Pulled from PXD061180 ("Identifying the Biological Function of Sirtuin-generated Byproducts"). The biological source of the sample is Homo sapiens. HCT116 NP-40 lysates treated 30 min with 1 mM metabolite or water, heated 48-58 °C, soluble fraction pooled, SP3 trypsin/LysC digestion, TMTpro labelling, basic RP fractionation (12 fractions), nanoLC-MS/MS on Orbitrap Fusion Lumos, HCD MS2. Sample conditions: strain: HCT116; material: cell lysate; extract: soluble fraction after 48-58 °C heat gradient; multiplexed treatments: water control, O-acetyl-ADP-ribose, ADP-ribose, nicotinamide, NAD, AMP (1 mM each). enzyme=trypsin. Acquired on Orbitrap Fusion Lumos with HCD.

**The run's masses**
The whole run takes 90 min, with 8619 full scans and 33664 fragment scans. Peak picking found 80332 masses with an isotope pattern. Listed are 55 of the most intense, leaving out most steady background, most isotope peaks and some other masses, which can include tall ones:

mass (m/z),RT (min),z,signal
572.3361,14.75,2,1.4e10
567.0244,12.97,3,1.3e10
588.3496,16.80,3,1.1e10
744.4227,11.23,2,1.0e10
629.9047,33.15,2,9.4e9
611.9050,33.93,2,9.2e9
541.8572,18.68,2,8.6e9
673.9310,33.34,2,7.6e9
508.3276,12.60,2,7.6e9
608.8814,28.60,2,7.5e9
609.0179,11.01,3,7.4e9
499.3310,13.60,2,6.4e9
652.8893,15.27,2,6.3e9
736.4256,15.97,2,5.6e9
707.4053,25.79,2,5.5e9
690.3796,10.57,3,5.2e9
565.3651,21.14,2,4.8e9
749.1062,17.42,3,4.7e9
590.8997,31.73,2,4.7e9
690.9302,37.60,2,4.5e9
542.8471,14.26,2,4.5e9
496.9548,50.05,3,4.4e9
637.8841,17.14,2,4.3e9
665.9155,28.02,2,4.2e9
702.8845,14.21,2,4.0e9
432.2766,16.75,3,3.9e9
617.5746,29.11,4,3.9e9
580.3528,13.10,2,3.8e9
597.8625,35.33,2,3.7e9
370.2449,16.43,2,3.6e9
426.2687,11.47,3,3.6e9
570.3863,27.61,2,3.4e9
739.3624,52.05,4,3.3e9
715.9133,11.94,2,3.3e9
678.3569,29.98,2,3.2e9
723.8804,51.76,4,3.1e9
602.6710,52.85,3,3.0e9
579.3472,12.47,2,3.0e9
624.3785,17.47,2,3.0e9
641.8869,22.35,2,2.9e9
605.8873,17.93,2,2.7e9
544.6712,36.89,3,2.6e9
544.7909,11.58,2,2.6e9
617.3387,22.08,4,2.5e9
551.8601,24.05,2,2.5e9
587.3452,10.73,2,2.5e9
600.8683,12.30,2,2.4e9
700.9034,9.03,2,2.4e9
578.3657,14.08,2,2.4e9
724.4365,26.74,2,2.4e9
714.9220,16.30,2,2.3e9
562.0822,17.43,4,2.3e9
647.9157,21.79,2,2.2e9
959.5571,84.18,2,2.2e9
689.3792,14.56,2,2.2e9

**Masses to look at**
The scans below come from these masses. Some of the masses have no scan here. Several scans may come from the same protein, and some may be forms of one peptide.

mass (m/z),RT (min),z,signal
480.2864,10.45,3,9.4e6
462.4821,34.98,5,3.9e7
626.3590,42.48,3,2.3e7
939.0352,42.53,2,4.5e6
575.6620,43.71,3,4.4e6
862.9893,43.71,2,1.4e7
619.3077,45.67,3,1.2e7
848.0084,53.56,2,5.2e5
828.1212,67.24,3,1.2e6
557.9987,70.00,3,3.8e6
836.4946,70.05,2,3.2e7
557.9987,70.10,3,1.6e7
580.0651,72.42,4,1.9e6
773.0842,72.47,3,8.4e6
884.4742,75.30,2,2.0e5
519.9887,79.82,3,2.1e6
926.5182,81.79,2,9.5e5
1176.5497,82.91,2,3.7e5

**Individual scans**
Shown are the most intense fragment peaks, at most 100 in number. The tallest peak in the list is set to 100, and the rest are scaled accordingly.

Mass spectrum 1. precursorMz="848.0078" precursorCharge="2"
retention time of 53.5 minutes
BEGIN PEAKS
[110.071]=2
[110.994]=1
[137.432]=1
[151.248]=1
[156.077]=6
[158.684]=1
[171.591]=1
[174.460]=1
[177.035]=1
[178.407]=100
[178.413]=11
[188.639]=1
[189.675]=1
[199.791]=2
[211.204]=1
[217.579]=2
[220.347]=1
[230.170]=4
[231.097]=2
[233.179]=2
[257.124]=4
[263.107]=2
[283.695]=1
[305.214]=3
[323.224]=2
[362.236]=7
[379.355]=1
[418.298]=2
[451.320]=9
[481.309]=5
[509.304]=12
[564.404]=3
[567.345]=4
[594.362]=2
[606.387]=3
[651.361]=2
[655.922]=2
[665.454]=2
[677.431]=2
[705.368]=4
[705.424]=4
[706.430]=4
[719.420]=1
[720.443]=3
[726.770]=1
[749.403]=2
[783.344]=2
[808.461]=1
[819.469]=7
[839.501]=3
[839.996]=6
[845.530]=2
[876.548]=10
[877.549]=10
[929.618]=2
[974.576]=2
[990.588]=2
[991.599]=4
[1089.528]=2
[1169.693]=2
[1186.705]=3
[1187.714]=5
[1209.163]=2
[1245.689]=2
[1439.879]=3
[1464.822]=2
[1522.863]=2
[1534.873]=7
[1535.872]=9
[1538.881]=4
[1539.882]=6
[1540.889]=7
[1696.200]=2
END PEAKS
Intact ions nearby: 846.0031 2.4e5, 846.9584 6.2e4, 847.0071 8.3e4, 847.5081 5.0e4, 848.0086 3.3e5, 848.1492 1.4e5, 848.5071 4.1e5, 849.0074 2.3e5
Plausible peptides: {"[TMTpro]-GFPVNPNTLK[TMTpro]": 0.99}
Source protein: Pleckstrin homology-like domain family B member 2 (PHLDB2, Q86SQ0)
Peak assignments:
305.214,intact tag
362.236,b1
451.320,y1
481.309,a2
509.304,b2
564.404,y2
665.454,y3
677.431,a4
705.424,b4
819.469,b5
839.501,precursor-NH3 2+
876.548,y5
877.549,y5 isotope
990.588,y6
1169.693,y8-NH3
1186.705,y8

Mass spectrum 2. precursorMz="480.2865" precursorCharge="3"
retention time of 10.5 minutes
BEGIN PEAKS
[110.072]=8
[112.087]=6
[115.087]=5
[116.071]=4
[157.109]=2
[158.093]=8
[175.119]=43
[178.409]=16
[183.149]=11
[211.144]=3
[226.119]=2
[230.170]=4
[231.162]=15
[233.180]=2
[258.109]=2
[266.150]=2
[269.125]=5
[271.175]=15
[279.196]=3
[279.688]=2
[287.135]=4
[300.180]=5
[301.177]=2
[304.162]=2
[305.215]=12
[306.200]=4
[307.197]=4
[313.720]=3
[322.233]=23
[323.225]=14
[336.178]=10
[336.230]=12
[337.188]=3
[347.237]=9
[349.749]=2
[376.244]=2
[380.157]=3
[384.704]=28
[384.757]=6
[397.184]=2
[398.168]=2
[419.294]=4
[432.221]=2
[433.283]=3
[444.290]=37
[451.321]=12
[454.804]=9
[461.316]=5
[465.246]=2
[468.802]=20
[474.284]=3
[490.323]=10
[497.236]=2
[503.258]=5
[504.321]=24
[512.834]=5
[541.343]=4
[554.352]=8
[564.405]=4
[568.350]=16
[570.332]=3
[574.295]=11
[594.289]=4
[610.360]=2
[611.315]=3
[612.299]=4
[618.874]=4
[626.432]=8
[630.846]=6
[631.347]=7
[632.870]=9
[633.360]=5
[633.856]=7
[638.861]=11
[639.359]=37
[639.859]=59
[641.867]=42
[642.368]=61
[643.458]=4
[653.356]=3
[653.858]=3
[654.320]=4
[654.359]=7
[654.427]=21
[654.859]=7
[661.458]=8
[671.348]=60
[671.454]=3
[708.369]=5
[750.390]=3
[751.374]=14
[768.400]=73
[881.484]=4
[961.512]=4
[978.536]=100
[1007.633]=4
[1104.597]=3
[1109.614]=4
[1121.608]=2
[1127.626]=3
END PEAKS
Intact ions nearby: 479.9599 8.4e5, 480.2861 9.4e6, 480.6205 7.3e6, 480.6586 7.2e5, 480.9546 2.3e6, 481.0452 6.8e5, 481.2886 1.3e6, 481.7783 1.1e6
Plausible peptides: {"[TMTpro]-RPLPPAAQER": 0.99}
Source protein: Thymidylate synthase (TYMS, P04818)
Peak assignments:
112.087,immonium R-NH3
157.109,y1-H2O
158.093,y1-NH3
175.119,y1
183.149,internal PL-CO
211.144,internal PL
231.162,b1 2+
258.109,internal QE
266.150,internal PPA
271.175,b2-NH3 2+
279.688,b2 2+
287.135,y2-NH3
304.162,y2
305.215,intact tag
336.178,y6 2+
336.230,b3 2+
337.188,internal PPAA
376.244,b4-NH3 2+
384.704,y7 2+
384.757,b4 2+
432.221,y3
433.283,b5 2+
461.316,b1
465.246,internal PPAAQ
468.802,b6 2+
474.284,precursor-H2O 3+
497.236,internal PAAQE
503.258,y4
504.321,b7 2+
541.343,b2-NH3
568.350,b8 2+
574.295,y5
594.289,internal PPAAQE
632.870,b9 2+
643.458,a3
654.320,y6-NH3
654.427,b3-NH3
671.348,y6
671.454,b3
750.390,y7-H2O
751.374,y7-NH3
768.400,y7
881.484,y8
961.512,y9-NH3
978.536,y9
1007.633,b7

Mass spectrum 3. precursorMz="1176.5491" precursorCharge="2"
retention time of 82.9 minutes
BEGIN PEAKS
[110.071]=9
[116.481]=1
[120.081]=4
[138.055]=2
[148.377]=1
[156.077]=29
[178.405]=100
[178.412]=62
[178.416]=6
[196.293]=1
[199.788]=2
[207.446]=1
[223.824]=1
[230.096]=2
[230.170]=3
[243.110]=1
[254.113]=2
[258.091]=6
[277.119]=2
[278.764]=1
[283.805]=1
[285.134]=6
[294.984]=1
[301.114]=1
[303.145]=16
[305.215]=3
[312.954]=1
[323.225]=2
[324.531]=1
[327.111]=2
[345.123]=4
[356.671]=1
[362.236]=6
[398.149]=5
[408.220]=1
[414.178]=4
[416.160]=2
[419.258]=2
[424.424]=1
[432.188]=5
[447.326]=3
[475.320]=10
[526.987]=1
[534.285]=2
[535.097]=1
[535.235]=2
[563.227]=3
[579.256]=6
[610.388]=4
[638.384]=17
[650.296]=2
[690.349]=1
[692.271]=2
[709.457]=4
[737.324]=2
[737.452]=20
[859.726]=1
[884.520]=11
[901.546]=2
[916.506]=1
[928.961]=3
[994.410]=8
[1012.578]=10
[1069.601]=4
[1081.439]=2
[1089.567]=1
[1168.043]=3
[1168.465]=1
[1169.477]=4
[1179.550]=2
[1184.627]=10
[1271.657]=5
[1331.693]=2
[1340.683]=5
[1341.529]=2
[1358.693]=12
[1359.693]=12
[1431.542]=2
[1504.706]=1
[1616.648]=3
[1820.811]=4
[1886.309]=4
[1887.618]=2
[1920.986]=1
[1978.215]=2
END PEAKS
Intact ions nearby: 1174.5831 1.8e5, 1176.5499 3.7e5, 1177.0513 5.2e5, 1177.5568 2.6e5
Plausible peptides: {"[TMTpro]-GLYVFQGDSSPC[Carbamidomethyl]SAFEFH": 0.99}
Source protein: Low-density lipoprotein receptor (LDLR, P01130)
Peak assignments:
110.071,immonium H
120.081,immonium F
156.077,y1
230.096,internal PC[Carbamidomethyl]-CO
258.091,internal PC[Carbamidomethyl]
277.119,internal FE
285.134,y2-H2O
301.114,internal QGD
303.145,y2
305.215,intact tag
327.111,internal SPC[Carbamidomethyl]-H2O
345.123,internal SPC[Carbamidomethyl]
362.236,b1
414.178,y3-H2O
416.160,internal PC[Carbamidomethyl]SA
432.188,y3
447.326,a2
475.320,b2
563.227,internal PC[Carbamidomethyl]SAF
579.256,y4
610.388,a3
638.384,b3
650.296,y5
692.271,internal PC[Carbamidomethyl]SAFE
709.457,a4
737.324,y6
737.452,b4
884.520,b5
994.410,y8
1012.578,b6
1069.601,b7
1081.439,y9
1168.043,precursor-NH3 2+
1168.465,y10
1184.627,b8
1271.657,b9
1340.683,b10-H2O
1358.693,b10
1359.693,b10 isotope

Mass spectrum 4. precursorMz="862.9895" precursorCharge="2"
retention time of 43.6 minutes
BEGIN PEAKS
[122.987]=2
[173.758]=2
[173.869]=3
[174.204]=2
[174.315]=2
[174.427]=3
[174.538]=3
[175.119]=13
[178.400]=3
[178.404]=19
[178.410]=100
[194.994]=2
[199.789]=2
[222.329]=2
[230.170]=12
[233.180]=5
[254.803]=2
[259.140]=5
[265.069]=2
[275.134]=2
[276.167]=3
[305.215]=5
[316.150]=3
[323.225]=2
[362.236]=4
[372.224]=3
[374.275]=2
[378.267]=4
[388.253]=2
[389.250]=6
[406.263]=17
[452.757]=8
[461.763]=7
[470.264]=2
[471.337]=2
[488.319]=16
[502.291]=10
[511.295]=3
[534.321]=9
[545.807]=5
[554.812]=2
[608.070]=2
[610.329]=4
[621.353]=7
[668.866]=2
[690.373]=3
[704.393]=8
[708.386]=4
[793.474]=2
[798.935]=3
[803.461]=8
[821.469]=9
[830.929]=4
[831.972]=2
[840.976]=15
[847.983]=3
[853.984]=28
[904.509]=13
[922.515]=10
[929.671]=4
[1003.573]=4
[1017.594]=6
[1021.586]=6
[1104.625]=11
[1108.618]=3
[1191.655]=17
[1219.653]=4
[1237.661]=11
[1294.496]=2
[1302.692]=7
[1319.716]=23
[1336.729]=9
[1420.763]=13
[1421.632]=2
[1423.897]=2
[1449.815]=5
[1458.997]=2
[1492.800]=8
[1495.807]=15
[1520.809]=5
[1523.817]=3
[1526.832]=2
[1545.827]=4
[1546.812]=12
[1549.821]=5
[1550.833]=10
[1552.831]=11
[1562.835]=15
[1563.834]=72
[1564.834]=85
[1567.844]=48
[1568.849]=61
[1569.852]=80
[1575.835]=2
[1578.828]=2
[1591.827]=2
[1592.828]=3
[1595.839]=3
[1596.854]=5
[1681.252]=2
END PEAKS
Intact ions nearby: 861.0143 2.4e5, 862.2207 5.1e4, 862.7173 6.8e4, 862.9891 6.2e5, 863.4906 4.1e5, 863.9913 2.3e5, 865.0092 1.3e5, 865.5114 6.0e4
Plausible peptides: {"[TMTpro]-TQSSLTVSEVLTR": 0.99}
Source protein: Leucine zipper protein 1 (LUZP1, Q86V48)
Peak assignments:
175.119,y1
259.140,y2-NH3
276.167,y2
305.215,intact tag
316.150,internal VSE
372.224,y3-NH3
378.267,a1
389.250,y3
406.263,b1
452.757,y8 2+
488.319,y4
534.321,b2
621.353,b3
690.373,b4-H2O
704.393,y6
708.386,b4
793.474,a5
803.461,y7
821.469,b5
853.984,precursor-H2O 2+
904.509,y8
922.515,b6
1003.573,b7-H2O
1017.594,y9
1021.586,b7
1104.625,y10
1108.618,b8
1191.655,y11
1219.653,b9-H2O
1237.661,b9
1302.692,y12-NH3
1319.716,y12
1336.729,b10
1449.815,b11

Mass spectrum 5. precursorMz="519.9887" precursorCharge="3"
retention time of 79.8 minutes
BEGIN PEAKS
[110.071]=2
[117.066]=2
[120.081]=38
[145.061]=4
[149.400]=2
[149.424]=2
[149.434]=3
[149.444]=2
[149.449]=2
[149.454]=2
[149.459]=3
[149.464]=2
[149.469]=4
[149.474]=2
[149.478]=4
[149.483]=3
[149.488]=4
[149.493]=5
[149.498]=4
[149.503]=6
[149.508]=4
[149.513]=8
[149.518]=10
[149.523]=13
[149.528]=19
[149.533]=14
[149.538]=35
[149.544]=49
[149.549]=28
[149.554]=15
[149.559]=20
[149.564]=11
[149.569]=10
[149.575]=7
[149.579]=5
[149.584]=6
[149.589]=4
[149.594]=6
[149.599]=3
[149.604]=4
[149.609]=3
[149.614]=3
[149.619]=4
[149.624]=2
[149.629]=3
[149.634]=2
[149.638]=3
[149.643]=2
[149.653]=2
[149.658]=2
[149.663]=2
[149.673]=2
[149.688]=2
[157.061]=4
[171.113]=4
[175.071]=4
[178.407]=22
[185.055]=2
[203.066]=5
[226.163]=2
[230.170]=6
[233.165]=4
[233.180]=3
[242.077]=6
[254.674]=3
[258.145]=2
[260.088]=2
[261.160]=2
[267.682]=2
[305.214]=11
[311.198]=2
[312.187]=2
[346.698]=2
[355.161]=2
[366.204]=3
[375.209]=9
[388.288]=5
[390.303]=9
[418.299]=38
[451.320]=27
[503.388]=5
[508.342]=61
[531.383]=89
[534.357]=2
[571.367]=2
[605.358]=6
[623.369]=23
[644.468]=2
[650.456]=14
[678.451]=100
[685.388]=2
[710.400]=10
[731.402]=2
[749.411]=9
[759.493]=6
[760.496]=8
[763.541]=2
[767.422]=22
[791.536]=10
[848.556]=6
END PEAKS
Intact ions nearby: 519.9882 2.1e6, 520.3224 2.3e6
Plausible peptides: {"[TMTpro]-LLFLGSDGK[TMTpro]": 0.99}
Source protein: Serine/threonine-protein kinase SMG1 (SMG1, Q96Q15)
Peak assignments:
117.066,internal GS-CO
120.081,immonium F
145.061,internal GS
171.113,internal LG
175.071,internal SD-CO
185.055,internal SD-H2O
203.066,internal SD
226.163,y1 2+
233.165,internal LF-CO
242.077,internal GSD-H2O
254.674,y2 2+
258.145,internal LGS
260.088,internal GSD
261.160,internal LF
305.214,intact tag
312.187,y3 2+
346.698,y4-H2O 2+
375.209,y5-H2O 2+
390.303,a1
418.299,b1
451.320,y1
503.388,a2
508.342,y2
531.383,b2
605.358,y3-H2O
623.369,y3
650.456,a3
678.451,b3
710.400,y4
749.411,y5-H2O
763.541,a4
767.422,y5
791.536,b4
848.556,b5

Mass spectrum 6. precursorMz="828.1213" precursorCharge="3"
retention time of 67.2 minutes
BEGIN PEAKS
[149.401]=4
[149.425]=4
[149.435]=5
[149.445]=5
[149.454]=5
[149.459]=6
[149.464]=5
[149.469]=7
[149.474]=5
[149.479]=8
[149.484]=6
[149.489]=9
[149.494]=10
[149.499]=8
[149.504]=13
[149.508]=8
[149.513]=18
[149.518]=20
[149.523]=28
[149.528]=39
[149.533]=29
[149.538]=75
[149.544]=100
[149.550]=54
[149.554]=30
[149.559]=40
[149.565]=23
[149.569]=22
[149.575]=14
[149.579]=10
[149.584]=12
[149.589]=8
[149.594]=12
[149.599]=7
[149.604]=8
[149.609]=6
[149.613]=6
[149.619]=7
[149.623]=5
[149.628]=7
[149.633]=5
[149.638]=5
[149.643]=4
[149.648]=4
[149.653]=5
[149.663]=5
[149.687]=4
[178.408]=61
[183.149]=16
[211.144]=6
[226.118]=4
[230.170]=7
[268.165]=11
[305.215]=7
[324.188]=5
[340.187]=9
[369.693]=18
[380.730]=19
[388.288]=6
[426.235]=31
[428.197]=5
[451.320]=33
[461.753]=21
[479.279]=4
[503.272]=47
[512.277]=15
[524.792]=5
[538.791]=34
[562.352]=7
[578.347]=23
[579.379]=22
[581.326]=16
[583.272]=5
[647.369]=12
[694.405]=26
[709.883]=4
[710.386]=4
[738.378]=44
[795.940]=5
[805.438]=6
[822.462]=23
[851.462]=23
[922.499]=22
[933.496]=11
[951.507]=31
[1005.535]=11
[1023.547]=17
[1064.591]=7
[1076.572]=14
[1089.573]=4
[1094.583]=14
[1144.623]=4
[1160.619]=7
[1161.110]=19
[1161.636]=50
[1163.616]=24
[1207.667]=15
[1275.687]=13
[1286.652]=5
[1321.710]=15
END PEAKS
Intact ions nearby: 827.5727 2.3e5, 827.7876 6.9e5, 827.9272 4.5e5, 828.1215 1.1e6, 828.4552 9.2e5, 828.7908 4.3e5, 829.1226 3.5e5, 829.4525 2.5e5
Plausible peptides: {"[TMTpro]-SSVC[Carbamidomethyl]LATALNPIEQDQK[TMTpro]": 0.99}
Source protein: Serine/threonine-protein kinase SMG1 (SMG1, Q96Q15)
Peak assignments:
305.215,intact tag
340.187,internal PIE
451.320,y1
479.279,b2
562.352,y2-NH3
578.347,b3
579.379,y2
581.326,y7 2+
583.272,internal PIEQD
694.405,y3
710.386,a4
738.378,b4
805.438,y4-NH3
822.462,y4
851.462,b5
922.499,b6
933.496,y5-H2O
951.507,y5
1005.535,b7-H2O
1023.547,b7
1064.591,y6
1076.572,b8-H2O
1094.583,b8
1144.623,y7-NH3
1161.636,y7
1207.667,b9
1275.687,y8
1321.710,b10

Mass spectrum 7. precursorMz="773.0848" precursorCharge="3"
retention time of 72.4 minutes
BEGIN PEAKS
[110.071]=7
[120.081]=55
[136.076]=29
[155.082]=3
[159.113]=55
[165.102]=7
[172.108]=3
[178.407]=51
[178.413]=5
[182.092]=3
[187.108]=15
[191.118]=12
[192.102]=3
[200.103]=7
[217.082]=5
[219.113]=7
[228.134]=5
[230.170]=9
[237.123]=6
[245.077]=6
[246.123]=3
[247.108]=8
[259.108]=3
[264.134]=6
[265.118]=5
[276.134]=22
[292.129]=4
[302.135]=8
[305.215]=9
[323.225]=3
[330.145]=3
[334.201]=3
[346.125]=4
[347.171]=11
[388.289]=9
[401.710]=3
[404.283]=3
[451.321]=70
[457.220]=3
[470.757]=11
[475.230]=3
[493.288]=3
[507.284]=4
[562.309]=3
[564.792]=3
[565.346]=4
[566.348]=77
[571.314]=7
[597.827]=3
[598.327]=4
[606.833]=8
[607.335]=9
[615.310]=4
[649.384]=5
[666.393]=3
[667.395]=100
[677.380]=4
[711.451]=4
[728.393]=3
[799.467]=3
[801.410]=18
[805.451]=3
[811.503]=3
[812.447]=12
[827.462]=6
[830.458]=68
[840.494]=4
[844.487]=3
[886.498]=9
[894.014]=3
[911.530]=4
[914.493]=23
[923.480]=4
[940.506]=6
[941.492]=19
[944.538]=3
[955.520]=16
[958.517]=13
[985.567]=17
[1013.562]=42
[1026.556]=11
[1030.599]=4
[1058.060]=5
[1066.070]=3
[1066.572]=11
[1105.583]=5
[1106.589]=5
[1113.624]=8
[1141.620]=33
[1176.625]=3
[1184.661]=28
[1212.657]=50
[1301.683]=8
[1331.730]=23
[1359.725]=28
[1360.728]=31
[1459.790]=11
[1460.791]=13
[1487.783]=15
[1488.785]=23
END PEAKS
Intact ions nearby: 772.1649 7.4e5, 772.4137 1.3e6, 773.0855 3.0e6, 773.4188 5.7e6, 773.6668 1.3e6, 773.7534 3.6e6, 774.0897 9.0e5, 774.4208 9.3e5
Plausible peptides: {"SVDETLRLVQAFQYTDK[TMTpro]": 0.99}
Source protein: Peroxiredoxin-4 (PRDX4, Q13162)
Peak assignments:
120.081,immonium F
136.076,immonium Y
159.113,a2
172.108,internal QA-CO
187.108,b2
191.118,internal AF-CO
200.103,internal QA
217.082,internal TD
219.113,internal AF
228.134,internal VQ
237.123,internal YT-CO
245.077,internal DE
247.108,internal YT-H2O
264.134,internal QY-CO
265.118,internal YT
276.134,internal FQ
292.129,internal QY
302.135,b3
305.215,intact tag
334.201,y3 2+
346.125,internal DET
347.171,internal QAF
451.321,y1
470.757,y5-H2O 2+
475.230,internal QAFQ
507.284,b9 2+
562.309,b10-H2O 2+
566.348,y2
571.314,b10 2+
597.827,b11-H2O 2+
598.327,b11-H2O 2+ isotope
606.833,b11 2+
607.335,b11 2+ isotope
649.384,y3-H2O
667.395,y3
801.410,b7
812.447,y4-H2O
830.458,y4
886.498,a8
914.493,b8
940.506,y5-H2O
941.492,y5-NH3
958.517,y5
985.567,a9
1013.562,b9
1066.070,y15 2+
1105.583,y6
1106.589,y6 isotope
1113.624,a10
1141.620,b10
1176.625,y7
1184.661,a11
1212.657,b11
1331.730,a12
1359.725,b12
1360.728,b12 isotope
1459.790,a13
1460.791,a13 isotope
1487.783,b13
1488.785,b13 isotope

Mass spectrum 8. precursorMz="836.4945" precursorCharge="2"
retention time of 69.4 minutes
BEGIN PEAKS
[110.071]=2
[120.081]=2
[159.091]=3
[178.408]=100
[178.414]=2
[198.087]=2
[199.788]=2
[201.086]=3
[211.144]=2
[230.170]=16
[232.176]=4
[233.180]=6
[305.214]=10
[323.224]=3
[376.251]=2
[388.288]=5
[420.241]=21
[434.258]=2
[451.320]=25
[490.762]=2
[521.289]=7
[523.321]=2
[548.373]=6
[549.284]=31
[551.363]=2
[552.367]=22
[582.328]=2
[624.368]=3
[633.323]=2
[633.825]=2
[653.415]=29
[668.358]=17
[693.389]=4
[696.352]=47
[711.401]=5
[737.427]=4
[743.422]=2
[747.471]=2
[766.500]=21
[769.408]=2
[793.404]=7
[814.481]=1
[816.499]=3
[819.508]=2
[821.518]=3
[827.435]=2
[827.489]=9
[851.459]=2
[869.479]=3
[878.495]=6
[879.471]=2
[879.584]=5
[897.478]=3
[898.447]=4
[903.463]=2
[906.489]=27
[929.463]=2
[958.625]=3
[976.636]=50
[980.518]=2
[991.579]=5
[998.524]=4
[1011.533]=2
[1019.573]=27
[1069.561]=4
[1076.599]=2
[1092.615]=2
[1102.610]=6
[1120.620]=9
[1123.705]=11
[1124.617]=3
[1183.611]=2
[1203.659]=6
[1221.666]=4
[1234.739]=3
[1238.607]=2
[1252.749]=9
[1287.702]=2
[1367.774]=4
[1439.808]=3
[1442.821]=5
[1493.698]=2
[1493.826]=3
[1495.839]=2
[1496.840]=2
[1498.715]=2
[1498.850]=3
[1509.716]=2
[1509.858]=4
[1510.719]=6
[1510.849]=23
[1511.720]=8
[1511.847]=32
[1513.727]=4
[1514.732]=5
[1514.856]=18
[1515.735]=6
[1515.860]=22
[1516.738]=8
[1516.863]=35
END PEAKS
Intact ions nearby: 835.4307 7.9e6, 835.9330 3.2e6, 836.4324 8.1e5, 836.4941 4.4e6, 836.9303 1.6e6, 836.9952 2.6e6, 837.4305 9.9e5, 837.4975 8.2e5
Plausible peptides: {"[TMTpro]-DEFPLLTTK[TMTpro]": 0.99}
Source protein: Thymidylate synthase (TYMS, P04818)
Peak assignments:
120.081,immonium F
211.144,internal PL
305.214,intact tag
420.241,b1
451.320,y1
521.289,a2
549.284,b2
552.367,y2
653.415,y3
668.358,a3
696.352,b3
766.500,y4
793.404,b4
827.489,precursor-H2O 2+
878.495,a5
879.584,y5
906.489,b5
958.625,y6-H2O
976.636,y6
991.579,a6
1019.573,b6
1102.610,b7-H2O
1120.620,b7
1123.705,y7
1203.659,b8-H2O
1221.666,b8
1234.739,y8-H2O
1252.749,y8

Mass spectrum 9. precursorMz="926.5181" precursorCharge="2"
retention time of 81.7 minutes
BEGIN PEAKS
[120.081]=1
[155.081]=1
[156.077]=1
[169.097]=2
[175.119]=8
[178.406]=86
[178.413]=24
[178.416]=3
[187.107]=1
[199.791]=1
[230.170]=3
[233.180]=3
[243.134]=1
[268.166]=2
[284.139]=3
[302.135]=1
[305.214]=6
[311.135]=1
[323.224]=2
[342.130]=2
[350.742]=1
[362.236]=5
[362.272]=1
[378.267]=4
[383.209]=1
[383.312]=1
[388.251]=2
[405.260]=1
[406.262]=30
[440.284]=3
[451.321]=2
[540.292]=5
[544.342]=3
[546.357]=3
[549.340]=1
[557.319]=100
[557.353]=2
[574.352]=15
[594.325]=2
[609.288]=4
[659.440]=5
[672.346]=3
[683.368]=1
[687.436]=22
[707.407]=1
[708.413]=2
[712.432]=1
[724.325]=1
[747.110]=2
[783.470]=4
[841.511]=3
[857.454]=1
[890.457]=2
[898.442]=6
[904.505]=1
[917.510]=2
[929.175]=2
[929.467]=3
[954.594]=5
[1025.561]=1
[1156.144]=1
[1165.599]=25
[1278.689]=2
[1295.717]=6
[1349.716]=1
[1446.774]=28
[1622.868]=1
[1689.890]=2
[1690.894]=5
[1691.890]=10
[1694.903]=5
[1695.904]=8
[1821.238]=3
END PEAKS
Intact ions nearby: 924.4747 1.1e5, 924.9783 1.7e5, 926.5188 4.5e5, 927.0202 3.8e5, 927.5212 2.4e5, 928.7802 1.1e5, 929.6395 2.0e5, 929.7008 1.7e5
Plausible peptides: {"[TMTpro]-TPALPGLPEDPWVR": 0.99}
Source protein: Plexin-B1 (PLXNB1, O43157)
Peak assignments:
155.081,internal PG
169.097,internal PA
175.119,y1
268.166,internal LPG
284.139,internal PW
305.214,intact tag
342.130,internal PED
378.267,a1
383.209,internal PWV
406.262,b1
540.292,y4-NH3
546.357,a3
549.340,internal PALPGL
557.319,y4
574.352,b3
609.288,internal PGLPED
659.440,a4
672.346,y5
687.436,b4
724.325,internal PEDPWV
841.511,b6
898.442,y7
917.510,precursor-H2O 2+
954.594,b7
1165.599,y10
1278.689,y11
1295.717,b10
1349.716,y12
1446.774,y13

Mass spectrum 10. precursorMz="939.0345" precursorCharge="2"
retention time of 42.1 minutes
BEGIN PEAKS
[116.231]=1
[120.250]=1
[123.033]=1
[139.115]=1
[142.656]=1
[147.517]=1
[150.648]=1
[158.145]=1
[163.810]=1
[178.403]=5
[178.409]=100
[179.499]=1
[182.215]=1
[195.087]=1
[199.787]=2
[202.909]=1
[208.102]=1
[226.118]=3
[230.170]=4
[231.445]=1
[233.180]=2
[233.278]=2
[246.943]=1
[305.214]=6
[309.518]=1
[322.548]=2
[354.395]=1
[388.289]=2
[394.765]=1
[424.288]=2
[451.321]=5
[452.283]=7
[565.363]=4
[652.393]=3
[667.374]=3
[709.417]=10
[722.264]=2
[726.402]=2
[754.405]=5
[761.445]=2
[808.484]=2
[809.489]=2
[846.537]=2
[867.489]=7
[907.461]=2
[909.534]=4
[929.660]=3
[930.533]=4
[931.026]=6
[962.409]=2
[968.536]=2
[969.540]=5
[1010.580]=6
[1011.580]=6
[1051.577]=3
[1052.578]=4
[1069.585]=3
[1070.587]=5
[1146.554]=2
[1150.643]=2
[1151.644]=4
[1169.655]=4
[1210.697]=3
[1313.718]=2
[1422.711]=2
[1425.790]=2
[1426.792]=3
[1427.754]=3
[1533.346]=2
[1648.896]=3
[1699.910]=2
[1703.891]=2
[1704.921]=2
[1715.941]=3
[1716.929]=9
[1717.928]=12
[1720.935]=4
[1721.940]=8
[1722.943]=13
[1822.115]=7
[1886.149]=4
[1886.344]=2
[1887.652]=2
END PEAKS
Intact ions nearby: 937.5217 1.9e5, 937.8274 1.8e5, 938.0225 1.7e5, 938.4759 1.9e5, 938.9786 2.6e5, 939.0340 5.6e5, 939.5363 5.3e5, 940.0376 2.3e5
Plausible peptides: {"[TMTpro]-FTNSLTTVGSNK[TMTpro]": 0.99}
Source protein: Protein NOXP20 (FAM114A1, Q8IWE2)
Peak assignments:
305.214,intact tag
424.288,a1
451.321,y1
452.283,b1
565.363,y2
652.393,y3
667.374,b3
709.417,y4
754.405,b4
808.484,y5
809.489,y5 isotope
867.489,b5
909.534,y6
968.536,b6
1010.580,y7
1011.580,y7 isotope
1051.577,b7-H2O
1069.585,b7
1150.643,b8-H2O
1210.697,y9
1425.790,y11
1426.792,y11 isotope

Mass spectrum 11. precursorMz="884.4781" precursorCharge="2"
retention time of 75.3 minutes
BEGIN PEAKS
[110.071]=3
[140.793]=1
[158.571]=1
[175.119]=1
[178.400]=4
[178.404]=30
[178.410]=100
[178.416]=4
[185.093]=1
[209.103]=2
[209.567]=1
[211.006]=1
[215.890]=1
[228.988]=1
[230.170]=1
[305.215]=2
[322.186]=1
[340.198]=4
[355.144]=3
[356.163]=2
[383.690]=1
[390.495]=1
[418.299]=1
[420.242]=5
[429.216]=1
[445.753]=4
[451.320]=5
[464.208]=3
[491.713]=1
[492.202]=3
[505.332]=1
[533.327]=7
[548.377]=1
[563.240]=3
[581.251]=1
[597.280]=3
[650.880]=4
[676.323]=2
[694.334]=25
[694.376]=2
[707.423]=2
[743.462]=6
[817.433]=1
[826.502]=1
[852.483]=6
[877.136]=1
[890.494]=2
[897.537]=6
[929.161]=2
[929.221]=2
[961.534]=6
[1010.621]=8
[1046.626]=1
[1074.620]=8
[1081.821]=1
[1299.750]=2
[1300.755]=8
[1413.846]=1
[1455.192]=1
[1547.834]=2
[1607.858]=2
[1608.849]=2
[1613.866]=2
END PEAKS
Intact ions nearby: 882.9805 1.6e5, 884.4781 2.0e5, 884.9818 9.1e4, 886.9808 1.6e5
Plausible peptides: {"[TMTpro]-DLPLM[Oxidation]ALPPC[Carbamidomethyl]HAL": 0.99}
Source protein: Thymidylate synthase (TYMS, P04818)
Peak assignments:
110.071,immonium H
305.215,intact tag
322.186,y3-H2O
340.198,y3
355.144,internal PPC[Carbamidomethyl]
420.242,b1
429.216,internal PLM[Oxidation]A
492.202,internal PPC[Carbamidomethyl]H
505.332,a2
533.327,b2
563.240,internal PPC[Carbamidomethyl]HA
597.280,y5
694.334,y6
743.462,b4
826.502,b5-CH4SO
852.483,precursor-CH4SO 2+
890.494,b5
897.537,b6-CH4SO
961.534,b6
1010.621,b7-CH4SO
1046.626,a7
1074.620,b7

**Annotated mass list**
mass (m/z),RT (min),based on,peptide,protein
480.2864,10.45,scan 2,[TMTpro]-RPLPPAAQER,TYMS
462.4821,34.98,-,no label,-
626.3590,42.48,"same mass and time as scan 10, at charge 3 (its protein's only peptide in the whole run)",[TMTpro]-FTNSLTTVGSNK[TMTpro],FAM114A1 (rests on one peptide)
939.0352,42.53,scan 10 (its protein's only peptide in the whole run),[TMTpro]-FTNSLTTVGSNK[TMTpro],FAM114A1 (rests on one peptide)
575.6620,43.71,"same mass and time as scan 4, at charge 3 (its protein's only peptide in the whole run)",[TMTpro]-TQSSLTVSEVLTR,LUZP1 (rests on one peptide)
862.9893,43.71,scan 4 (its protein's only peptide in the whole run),[TMTpro]-TQSSLTVSEVLTR,LUZP1 (rests on one peptide)
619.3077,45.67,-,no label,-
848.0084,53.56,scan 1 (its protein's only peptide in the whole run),[TMTpro]-GFPVNPNTLK[TMTpro],PHLDB2 (rests on one peptide)
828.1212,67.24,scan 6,[TMTpro]-SSVC[Carbamidomethyl]LATALNPIEQDQK[TMTpro],SMG1
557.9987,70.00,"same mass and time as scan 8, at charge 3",[TMTpro]-DEFPLLTTK[TMTpro],TYMS
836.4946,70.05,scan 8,[TMTpro]-DEFPLLTTK[TMTpro],TYMS
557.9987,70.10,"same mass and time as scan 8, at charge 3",[TMTpro]-DEFPLLTTK[TMTpro],TYMS
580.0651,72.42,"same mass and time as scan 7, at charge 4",SVDETLRLVQAFQYTDK[TMTpro],PRDX4
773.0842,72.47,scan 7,SVDETLRLVQAFQYTDK[TMTpro],PRDX4
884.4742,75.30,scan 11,[TMTpro]-DLPLM[Oxidation]ALPPC[Carbamidomethyl]HAL,TYMS
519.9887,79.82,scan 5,[TMTpro]-LLFLGSDGK[TMTpro],SMG1
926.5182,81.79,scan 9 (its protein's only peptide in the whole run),[TMTpro]-TPALPGLPEDPWVR,PLXNB1 (rests on one peptide)
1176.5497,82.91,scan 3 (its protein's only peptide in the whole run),[TMTpro]-GLYVFQGDSSPC[Carbamidomethyl]SAFEFH,LDLR (rests on one peptide)

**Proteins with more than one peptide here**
- Scans 2, 8 and 11: 3 peptides of Thymidylate synthase (TYMS, P04818). These scans cover residues 11-20, 69-77 and 186-198 of its 313 residues.
- Scans 5 and 6: 2 peptides of Serine/threonine-protein kinase SMG1 (SMG1, Q96Q15). These scans cover residues 1296-1312 and 2140-2148 of its 3661 residues.